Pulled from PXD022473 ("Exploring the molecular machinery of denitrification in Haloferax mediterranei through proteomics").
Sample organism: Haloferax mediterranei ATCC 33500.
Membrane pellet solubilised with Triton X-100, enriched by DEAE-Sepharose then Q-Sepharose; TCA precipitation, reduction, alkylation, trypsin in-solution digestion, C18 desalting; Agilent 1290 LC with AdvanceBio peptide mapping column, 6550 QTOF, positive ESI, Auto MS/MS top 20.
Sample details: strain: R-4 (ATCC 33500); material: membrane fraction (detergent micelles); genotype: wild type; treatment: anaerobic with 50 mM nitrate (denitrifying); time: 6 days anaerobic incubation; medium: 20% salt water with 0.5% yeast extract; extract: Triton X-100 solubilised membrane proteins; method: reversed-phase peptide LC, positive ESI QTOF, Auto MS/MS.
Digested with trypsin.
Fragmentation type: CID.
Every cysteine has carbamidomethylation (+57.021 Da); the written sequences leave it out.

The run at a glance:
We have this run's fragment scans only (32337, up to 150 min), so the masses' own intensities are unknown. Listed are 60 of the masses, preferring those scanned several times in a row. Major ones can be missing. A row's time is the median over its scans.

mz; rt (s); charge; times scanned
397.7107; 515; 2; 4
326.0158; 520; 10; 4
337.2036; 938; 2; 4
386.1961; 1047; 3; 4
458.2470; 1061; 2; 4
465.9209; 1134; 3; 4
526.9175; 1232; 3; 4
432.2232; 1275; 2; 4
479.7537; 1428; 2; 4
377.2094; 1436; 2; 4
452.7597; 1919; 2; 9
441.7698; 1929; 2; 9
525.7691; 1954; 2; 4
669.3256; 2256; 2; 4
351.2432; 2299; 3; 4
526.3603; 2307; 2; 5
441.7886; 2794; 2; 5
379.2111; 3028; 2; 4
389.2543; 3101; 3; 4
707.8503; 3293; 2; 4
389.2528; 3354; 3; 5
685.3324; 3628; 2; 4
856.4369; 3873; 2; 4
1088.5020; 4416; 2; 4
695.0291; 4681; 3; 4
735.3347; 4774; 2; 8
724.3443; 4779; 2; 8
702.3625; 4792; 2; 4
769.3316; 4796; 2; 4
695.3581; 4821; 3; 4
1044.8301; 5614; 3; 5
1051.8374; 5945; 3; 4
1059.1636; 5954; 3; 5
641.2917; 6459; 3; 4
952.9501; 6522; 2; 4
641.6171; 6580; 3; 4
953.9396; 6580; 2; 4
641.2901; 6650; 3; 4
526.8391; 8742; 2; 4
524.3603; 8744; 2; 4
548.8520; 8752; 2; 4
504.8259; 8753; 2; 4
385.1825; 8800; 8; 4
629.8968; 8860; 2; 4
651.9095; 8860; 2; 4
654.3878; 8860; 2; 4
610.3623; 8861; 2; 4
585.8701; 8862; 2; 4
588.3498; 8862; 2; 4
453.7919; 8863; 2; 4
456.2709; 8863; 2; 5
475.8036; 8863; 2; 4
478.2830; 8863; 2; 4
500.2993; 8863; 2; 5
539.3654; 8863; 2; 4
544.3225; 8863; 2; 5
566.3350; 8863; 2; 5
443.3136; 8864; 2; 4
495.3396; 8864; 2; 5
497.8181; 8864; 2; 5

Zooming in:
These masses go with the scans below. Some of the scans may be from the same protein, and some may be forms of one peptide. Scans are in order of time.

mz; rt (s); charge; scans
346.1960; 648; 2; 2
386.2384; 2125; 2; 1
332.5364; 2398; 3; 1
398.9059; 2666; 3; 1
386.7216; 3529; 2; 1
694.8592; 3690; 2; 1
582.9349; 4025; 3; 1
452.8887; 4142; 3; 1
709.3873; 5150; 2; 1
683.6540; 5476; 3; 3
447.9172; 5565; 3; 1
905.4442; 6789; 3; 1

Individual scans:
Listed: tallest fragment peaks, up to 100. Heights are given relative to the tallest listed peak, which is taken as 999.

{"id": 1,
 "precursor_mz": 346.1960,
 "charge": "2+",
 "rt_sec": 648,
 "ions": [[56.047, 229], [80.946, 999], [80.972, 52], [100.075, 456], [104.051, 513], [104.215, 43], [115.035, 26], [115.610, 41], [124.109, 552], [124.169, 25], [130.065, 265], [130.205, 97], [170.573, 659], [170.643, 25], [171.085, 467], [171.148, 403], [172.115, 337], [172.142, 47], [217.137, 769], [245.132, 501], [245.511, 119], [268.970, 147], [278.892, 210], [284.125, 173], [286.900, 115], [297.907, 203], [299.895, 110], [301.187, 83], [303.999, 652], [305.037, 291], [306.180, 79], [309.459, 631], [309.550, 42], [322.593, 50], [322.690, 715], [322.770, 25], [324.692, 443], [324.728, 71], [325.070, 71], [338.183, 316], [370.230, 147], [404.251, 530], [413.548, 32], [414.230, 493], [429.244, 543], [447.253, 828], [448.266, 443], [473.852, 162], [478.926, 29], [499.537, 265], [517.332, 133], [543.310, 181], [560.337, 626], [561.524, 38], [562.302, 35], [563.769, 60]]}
Peak identities: nothing assigned
Potential peptides: unknown

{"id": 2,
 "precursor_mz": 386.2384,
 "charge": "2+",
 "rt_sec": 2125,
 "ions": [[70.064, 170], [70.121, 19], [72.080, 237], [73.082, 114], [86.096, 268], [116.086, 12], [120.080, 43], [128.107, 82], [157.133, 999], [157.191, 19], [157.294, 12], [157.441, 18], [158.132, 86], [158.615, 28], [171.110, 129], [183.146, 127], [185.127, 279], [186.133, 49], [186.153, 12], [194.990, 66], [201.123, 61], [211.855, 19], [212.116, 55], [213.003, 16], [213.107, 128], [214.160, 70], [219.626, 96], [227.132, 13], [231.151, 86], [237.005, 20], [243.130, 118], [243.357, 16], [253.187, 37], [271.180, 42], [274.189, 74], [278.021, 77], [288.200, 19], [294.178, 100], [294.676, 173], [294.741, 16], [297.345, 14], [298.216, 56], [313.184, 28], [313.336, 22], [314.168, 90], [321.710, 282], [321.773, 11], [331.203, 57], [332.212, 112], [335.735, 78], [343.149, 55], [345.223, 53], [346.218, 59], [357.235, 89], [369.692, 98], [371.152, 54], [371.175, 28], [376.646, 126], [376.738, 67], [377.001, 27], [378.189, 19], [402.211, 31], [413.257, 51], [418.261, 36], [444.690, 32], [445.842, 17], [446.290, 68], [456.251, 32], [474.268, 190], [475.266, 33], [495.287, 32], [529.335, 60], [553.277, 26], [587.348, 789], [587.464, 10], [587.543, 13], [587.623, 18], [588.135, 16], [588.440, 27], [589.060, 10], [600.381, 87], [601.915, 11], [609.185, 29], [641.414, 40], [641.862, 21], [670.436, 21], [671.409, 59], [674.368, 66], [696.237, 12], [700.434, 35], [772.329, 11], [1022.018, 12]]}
Peak identities:
m/z 274.189: y2+ +VR
m/z 345.223: y3+ +A
m/z 474.268: y4+ +E
m/z 587.348: y5+ +I
m/z 294.178: y5++
m/z 700.434: y6+ +I
m/z 185.127: b2+ +AI
m/z 298.216: b3+ +I
m/z 456.251: y4-H2O+
m/z 157.133: a2+
m/z 171.110: internal AV
m/z 314.168: internal IEA
m/z 72.080: immonium V
m/z 86.096: immonium L/I
Potential peptides:
- AIIEAVR (strong, 95%)
From: Chloromuconate cycloisomerase (HFX_2660, I3R7X8)

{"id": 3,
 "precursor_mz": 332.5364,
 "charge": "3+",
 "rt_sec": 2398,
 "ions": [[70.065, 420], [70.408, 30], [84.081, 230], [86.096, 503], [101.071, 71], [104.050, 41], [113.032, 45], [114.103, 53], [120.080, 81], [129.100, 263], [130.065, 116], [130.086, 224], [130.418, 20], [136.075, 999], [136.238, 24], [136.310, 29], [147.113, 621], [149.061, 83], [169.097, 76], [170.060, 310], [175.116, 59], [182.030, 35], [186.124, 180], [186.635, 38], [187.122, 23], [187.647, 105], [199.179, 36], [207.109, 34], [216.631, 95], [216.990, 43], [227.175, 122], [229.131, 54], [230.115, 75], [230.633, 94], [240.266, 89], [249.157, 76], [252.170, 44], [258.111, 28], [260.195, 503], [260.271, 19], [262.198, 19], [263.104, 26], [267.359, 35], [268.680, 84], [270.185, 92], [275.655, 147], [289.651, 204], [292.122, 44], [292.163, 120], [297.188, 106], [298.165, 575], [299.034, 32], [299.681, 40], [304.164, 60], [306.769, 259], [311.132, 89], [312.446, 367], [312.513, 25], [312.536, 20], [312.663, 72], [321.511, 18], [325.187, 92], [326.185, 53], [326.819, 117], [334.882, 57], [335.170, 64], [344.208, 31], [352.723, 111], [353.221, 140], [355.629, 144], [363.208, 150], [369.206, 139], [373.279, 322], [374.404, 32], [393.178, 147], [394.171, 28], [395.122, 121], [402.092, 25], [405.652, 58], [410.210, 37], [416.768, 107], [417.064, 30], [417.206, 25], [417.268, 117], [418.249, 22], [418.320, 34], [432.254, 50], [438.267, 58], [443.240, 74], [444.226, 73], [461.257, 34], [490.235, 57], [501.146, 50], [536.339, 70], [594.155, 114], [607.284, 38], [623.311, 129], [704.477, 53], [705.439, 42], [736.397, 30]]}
Peak identities:
m/z 147.113: y1+ +K
m/z 260.195: y2+ +L
m/z 373.279: y3+ +L
m/z 536.339: y4+ +Y
m/z 268.680: y4++
m/z 352.723: y6++ +PA
m/z 416.768: y7++ +K
m/z 292.163: b2+ +YK
m/z 230.633: b4++ +PA
m/z 623.311: b5+ +Y
m/z 736.397: b6+ +L
m/z 129.100: y1-H2O+
m/z 130.086: y1-NH3+
m/z 344.208: y6-NH3++
m/z 297.188: internal KPA
m/z 70.065: immonium P
m/z 84.081: immonium K-NH3
m/z 86.096: immonium L/I
m/z 136.075: immonium Y
Potential peptides:
- YKPAYLLK (very strong, 99%)
From: 3-hydroxyacyl-CoA dehydrogenase (hbd1, I3R4Q6)

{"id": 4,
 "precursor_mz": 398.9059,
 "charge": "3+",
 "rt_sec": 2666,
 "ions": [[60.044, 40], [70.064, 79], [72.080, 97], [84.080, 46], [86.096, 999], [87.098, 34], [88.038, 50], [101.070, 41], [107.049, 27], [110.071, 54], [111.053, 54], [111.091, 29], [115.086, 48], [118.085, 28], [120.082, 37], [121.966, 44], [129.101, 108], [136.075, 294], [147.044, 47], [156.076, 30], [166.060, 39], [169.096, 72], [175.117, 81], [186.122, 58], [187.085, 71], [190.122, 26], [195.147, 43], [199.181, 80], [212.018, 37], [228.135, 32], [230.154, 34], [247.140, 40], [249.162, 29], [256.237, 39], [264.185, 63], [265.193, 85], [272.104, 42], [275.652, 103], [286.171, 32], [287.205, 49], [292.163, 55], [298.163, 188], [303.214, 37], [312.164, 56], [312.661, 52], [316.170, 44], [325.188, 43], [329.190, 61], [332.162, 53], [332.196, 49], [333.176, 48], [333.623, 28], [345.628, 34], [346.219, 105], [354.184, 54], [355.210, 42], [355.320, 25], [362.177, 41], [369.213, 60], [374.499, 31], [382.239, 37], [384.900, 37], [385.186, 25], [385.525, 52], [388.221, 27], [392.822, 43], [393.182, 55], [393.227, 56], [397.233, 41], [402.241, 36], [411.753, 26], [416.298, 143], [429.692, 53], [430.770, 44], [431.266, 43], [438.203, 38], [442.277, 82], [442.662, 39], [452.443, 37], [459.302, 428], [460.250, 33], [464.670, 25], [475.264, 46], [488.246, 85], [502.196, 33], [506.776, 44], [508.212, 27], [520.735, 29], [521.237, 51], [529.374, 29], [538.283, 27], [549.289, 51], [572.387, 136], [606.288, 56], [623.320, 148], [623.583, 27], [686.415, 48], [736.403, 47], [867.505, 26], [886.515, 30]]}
Against scan 3, this peptide measures about 199.11 Da heavier. Shared peaks include that scan's b2+, b5+ and b6+. Shifted by that mass: scan 3's y1+ to 346.219 (y2+ here), y2+ to 459.302 (y3+ here), y3+ to 572.387 (y4+ here).
Peak identities:
m/z 175.117: y1+ +R
m/z 346.219: y2+ +K[Carbamyl]
m/z 459.302: y3+ +L
m/z 230.154: y3++
m/z 572.387: y4+ +L
m/z 292.163: b2+ +YK
m/z 460.250: b4+ +PA
m/z 623.320: b5+ +Y
m/z 312.164: b5++
m/z 736.403: b6+ +L
m/z 329.190: y2-NH3+
m/z 442.277: y3-NH3+
m/z 886.515: y7-NH3+
m/z 606.288: b5-NH3+
m/z 393.227: parent-NH3+++
m/z 169.096: internal PA
m/z 332.162: internal PAY
m/z 70.064: immonium P
m/z 84.080: immonium K-NH3
m/z 86.096: immonium L/I
m/z 136.075: immonium Y
Potential peptides:
- YKPAYLLK[Carbamyl]R (strong, 90%)
From: 3-hydroxyacyl-CoA dehydrogenase (hbd1, I3R4Q6)

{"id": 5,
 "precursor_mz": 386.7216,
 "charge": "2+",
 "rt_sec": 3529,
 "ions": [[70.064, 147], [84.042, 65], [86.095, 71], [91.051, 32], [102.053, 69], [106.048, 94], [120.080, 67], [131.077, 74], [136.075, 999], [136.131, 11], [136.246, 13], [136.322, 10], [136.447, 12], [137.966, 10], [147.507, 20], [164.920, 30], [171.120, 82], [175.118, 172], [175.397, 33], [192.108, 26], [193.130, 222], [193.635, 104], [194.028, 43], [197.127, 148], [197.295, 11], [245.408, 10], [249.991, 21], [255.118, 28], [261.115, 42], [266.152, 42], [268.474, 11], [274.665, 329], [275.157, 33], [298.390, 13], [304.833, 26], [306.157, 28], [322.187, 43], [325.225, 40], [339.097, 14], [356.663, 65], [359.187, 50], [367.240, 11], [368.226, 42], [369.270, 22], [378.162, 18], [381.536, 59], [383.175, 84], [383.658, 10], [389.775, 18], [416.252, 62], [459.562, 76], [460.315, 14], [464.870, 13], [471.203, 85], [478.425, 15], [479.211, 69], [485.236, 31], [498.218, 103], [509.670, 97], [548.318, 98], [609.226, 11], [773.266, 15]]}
Peak identities: nothing assigned
Potential peptides: no reliable match

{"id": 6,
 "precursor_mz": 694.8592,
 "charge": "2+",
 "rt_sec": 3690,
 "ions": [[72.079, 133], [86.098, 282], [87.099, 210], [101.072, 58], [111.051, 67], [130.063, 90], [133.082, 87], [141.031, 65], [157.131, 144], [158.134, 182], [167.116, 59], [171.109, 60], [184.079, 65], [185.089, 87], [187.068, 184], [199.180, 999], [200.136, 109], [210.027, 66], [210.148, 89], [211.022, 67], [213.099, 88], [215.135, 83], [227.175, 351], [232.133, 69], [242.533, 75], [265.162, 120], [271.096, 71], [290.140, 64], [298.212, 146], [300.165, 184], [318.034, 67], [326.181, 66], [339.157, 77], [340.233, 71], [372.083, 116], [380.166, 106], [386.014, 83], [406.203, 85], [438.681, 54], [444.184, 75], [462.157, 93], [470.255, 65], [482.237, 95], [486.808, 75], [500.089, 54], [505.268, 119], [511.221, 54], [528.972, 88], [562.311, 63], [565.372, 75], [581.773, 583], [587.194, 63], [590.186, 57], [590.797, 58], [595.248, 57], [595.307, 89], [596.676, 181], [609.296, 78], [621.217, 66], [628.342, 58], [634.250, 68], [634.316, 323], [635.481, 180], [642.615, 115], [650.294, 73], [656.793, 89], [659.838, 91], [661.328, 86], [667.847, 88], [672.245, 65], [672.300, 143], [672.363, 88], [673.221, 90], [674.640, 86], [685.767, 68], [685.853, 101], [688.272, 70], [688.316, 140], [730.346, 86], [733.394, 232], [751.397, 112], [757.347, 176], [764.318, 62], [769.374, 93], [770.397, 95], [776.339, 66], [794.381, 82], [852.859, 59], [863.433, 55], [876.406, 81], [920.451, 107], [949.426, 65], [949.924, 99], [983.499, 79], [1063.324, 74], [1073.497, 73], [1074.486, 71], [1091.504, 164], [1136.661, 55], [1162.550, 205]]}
Peak identities:
m/z 406.203: y4+
m/z 505.268: y5+ +V
m/z 634.316: y6+ +E
m/z 733.394: y7+ +V
m/z 1091.504: y10+ +N[Deamidated]GW
m/z 1162.550: y11+ +A
m/z 581.773: y11++
m/z 227.175: b2+ +IL
m/z 298.212: b3+ +A
m/z 470.255: b5+ +N[Deamidated]G
m/z 1073.497: y10-H2O+
m/z 1074.486: y10-NH3+
m/z 199.180: a2+
m/z 685.853: parent-H2O++
m/z 72.079: immonium V
m/z 86.098: immonium L/I
Potential peptides:
- ILAN[Deamidated]GWVEVSSGR (strong, 90%)
From: Uncharacterized protein (HFX_0141, I3R0X2)

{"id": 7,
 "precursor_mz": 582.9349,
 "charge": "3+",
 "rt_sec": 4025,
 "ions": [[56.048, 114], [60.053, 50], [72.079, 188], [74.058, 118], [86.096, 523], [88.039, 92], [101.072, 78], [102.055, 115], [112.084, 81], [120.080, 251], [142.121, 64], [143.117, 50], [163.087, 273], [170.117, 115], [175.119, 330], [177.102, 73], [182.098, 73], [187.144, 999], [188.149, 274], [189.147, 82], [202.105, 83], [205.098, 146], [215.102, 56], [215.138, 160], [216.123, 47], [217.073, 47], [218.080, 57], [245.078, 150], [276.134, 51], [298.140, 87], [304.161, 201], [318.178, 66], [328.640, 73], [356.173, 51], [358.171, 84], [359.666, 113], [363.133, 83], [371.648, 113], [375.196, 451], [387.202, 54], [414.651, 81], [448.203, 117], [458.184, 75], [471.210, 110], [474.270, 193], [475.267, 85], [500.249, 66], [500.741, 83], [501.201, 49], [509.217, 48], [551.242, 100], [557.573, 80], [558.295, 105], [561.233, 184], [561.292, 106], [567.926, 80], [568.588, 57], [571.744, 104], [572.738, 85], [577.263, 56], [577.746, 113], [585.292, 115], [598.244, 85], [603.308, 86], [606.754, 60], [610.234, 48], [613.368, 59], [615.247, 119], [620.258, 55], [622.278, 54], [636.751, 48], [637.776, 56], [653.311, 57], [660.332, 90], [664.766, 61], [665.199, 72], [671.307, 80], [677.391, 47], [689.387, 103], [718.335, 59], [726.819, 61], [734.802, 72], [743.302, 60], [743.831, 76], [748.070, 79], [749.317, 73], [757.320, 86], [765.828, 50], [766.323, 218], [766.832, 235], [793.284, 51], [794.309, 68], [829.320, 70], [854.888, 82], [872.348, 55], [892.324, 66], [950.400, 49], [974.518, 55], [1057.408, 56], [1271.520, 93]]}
Peak identities: nothing assigned
Potential peptides: none found

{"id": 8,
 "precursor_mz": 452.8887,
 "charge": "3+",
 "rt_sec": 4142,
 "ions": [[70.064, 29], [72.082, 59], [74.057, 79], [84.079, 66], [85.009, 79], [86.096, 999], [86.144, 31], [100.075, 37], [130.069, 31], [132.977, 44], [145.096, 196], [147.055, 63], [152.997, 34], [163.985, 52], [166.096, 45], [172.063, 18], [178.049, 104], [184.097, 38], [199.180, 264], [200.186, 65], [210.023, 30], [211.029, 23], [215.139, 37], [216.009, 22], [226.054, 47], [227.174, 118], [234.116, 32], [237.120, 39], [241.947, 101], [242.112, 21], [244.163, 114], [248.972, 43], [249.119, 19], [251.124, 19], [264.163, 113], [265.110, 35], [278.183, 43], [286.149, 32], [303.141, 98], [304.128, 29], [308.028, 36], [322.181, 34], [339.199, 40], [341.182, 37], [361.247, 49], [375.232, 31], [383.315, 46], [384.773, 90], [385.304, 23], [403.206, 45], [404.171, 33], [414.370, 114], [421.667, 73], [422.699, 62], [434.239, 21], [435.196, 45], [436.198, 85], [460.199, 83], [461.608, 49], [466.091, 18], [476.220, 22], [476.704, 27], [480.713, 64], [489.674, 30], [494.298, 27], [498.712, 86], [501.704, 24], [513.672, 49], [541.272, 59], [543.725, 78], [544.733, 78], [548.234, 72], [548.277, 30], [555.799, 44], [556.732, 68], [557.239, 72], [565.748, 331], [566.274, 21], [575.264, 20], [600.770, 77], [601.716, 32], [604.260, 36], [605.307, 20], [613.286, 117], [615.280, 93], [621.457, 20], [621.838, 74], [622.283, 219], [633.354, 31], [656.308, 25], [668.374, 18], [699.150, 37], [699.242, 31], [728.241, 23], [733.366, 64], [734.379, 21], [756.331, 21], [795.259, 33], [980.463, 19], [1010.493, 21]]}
Peak identities: nothing assigned
Potential peptides: unknown

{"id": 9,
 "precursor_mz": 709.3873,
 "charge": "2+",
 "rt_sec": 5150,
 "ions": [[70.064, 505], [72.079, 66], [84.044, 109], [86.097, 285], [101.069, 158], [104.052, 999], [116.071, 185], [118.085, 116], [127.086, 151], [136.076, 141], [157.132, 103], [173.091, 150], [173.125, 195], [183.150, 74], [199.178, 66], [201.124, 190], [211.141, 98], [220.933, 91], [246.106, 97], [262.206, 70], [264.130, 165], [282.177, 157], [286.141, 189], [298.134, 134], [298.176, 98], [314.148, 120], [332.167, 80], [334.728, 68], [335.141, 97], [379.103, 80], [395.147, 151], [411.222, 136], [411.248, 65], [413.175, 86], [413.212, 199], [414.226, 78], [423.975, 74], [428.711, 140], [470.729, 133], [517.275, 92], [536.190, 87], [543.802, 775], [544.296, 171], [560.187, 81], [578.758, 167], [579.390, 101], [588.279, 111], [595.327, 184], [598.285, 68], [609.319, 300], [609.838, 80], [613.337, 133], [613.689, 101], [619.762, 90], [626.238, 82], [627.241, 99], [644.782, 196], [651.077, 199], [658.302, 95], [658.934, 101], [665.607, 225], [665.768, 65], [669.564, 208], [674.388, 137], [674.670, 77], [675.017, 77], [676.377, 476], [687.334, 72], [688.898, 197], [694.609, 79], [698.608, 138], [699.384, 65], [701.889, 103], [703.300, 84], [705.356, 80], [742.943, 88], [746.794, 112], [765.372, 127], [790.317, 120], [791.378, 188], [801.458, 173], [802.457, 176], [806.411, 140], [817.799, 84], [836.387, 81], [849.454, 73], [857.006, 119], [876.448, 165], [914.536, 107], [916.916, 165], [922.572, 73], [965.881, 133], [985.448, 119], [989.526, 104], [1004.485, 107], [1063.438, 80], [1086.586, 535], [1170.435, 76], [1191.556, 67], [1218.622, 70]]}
Peak identities:
m/z 676.377: y6+
m/z 876.448: y8+ +AE
m/z 989.526: y9+ +L
m/z 1086.586: y10+ +P
m/z 543.802: y10++
m/z 609.319: y11++ +M
m/z 201.124: b2+ +IS
m/z 332.167: b3+ +M
m/z 613.337: b6+ +PLA
m/z 314.148: b3-H2O+
m/z 595.327: b6-H2O+
m/z 411.222: internal PLAE
m/z 70.064: immonium P
m/z 84.044: immonium E-H2O
m/z 86.097: immonium L/I
m/z 104.052: immonium M
Potential peptides:
- ISMPLAEPFGISR (strong, 90%)
From: Chloromuconate cycloisomerase (HFX_2660, I3R7X8)

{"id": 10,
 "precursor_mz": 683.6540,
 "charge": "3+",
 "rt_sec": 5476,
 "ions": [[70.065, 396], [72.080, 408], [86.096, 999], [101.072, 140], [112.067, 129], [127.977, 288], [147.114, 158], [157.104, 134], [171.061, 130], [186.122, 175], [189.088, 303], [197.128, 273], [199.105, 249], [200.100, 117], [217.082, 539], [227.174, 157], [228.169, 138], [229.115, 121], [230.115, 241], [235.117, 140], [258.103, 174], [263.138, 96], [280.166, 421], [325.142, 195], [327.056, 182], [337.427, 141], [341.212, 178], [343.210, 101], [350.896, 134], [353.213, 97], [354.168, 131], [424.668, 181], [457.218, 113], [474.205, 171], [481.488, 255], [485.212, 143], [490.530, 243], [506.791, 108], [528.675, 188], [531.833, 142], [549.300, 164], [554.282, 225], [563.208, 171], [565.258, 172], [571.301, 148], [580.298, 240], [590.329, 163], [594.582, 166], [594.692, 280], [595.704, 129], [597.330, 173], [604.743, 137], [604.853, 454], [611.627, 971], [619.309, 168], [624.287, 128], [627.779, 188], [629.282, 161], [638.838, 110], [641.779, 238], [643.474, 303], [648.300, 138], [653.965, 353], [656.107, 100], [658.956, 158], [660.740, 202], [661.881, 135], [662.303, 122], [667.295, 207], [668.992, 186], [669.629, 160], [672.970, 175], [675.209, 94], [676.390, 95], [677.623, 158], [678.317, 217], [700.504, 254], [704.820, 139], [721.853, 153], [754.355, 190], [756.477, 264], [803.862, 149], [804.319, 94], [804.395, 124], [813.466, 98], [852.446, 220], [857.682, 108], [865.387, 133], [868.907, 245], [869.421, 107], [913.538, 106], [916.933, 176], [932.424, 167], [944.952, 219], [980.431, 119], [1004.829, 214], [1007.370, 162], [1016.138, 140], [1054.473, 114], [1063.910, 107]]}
Peak identities:
m/z 147.114: y1+ +K
m/z 704.820: y12++
m/z 754.355: y13++ +V
m/z 916.933: y16++ +PEV
m/z 611.627: y16+++
m/z 217.082: b2+ +TD
m/z 627.779: b11++
m/z 186.122: y2-H2O+
m/z 189.088: a2+
m/z 70.065: immonium P
m/z 72.080: immonium V
m/z 86.096: immonium L/I
Potential peptides:
- TDPEVVEFAHEFSEDLGK (strong, 90%)
From: 3-hydroxyacyl-CoA dehydrogenase (hbd1, I3R4Q6)

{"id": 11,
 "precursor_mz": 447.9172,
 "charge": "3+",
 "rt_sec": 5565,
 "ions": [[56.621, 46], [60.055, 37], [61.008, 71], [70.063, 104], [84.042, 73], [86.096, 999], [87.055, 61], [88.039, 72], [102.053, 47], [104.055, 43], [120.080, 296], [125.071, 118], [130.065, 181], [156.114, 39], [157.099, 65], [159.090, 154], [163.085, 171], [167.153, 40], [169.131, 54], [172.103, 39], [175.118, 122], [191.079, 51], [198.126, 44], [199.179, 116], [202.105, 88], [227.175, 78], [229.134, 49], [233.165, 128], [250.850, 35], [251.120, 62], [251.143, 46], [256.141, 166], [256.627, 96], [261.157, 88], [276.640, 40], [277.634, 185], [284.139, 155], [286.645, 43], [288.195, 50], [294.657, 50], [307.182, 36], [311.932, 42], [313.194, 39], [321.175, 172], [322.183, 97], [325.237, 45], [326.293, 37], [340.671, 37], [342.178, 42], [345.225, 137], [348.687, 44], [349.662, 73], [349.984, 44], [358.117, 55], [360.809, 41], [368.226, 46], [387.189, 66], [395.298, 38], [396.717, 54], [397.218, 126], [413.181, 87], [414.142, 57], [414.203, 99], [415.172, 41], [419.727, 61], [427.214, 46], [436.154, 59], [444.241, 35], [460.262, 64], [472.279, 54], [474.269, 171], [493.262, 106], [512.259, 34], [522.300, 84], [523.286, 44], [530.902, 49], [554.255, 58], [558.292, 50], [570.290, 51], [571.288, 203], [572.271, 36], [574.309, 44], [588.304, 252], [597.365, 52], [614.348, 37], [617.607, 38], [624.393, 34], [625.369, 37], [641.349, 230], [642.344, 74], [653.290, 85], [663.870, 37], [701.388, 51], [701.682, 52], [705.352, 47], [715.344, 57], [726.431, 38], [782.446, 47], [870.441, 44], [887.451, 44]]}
Peak identities:
m/z 175.118: y1+ +R
m/z 345.225: y3+ +GI
m/z 474.269: y4+ +E
m/z 588.304: y5+ +N
m/z 294.657: y5++
m/z 701.388: y6+ +L
m/z 444.241: y7++ +W
m/z 558.292: y9++ +MP
m/z 227.175: b2+ +IL
m/z 641.349: b5+ +MPW
m/z 570.290: y5-H2O+
m/z 571.288: y5-NH3+
m/z 870.441: y7-NH3+
m/z 199.179: a2+
m/z 70.063: immonium P
m/z 86.096: immonium L/I
m/z 87.055: immonium N
m/z 102.053: immonium E
m/z 104.055: immonium M
m/z 159.090: immonium W
Potential peptides:
- ILMPWLNEGIR (very strong, 99%)
From: 3-hydroxyacyl-CoA dehydrogenase (hbd1, I3R4Q6)

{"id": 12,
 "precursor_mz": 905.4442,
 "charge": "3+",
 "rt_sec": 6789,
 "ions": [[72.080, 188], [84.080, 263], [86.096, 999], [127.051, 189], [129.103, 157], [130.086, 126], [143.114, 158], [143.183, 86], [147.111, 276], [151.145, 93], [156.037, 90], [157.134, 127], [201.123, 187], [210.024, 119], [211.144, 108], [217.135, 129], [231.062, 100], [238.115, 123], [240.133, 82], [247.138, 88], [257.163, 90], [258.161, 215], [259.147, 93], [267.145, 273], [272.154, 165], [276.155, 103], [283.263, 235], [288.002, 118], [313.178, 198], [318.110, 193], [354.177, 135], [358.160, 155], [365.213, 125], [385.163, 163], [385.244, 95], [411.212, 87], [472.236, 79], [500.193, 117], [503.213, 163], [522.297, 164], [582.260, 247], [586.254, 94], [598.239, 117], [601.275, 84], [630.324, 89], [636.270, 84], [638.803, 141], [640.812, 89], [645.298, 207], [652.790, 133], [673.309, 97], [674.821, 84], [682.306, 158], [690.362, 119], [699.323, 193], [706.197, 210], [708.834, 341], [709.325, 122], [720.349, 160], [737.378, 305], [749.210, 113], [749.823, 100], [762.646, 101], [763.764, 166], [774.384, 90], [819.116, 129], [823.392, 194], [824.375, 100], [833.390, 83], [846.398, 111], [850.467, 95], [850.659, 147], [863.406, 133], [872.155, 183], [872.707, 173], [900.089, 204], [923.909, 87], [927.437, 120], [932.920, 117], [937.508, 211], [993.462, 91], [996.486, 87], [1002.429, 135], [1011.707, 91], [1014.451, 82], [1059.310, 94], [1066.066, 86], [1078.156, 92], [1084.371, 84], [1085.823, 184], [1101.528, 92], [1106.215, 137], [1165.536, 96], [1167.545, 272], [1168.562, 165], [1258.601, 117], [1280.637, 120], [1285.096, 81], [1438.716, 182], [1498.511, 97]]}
Peak identities:
m/z 147.111: y1+ +K
m/z 276.155: y2+ +E
m/z 522.297: y4+ +FV
m/z 737.378: y6+ +SQ
m/z 850.467: y7+ +L
m/z 937.508: y8+ +S
m/z 1167.545: y10+ +DD
m/z 1280.637: y11+ +I
m/z 640.812: y11++
m/z 1438.716: y13+ +SA
m/z 472.236: b4+
m/z 601.275: b5+ +E
m/z 863.406: b7+ +YV
m/z 582.260: b10++ +ENG
m/z 638.803: b11++ +L
m/z 682.306: b12++ +S
m/z 774.384: b14++ +AI
m/z 932.920: b17++ +DDS
m/z 129.103: y1-H2O+
m/z 130.086: y1-NH3+
m/z 720.349: y6-NH3+
m/z 846.398: b7-NH3+
m/z 1258.601: b11-H2O+
m/z 673.309: b12-H2O++
m/z 708.834: b13-H2O++
m/z 709.325: b13-NH3++
m/z 823.392: b15-NH3++
m/z 923.909: b17-H2O++
m/z 201.123: a2+
m/z 385.244: internal LSAI
m/z 72.080: immonium V
m/z 84.080: immonium K-NH3
m/z 86.096: immonium L/I
Potential peptides:
- DLKDEYVENGLSAIDDSLSQFVEK (very strong, 99%)
From: 3-hydroxyacyl-CoA dehydrogenase (hbd1, I3R4Q6)

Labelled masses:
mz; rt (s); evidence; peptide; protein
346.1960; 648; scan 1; unknown; -
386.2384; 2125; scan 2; AIIEAVR; Chloromuconate cycloisomerase (I3R7X8)
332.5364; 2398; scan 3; YKPAYLLK; hbd1
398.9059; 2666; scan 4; YKPAYLLK[Carbamyl]R; hbd1
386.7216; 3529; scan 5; unknown; -
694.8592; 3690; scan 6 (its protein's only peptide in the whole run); ILAN[Deamidated]GWVEVSSGR; Uncharacterized protein (I3R0X2) (rests on one peptide)
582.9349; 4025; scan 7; unknown; -
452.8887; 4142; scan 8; unknown; -
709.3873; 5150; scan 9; ISMPLAEPFGISR; Chloromuconate cycloisomerase (I3R7X8)
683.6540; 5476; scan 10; TDPEVVEFAHEFSEDLGK; hbd1
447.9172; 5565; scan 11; ILMPWLNEGIR; hbd1
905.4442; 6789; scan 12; DLKDEYVENGLSAIDDSLSQFVEK; hbd1

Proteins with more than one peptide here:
- Scans 2 and 9: 2 peptides of Chloromuconate cycloisomerase (HFX_2660, I3R7X8). These scans cover residues 9-21 and 168-174 of its 345 residues.
- Scans 3, 4, 10, 11 and 12: 5 peptides of 3-hydroxyacyl-CoA dehydrogenase (hbd1, I3R4Q6). These scans cover residues 37-60, 163-180, 196-206 and 259-267 of its 286 residues.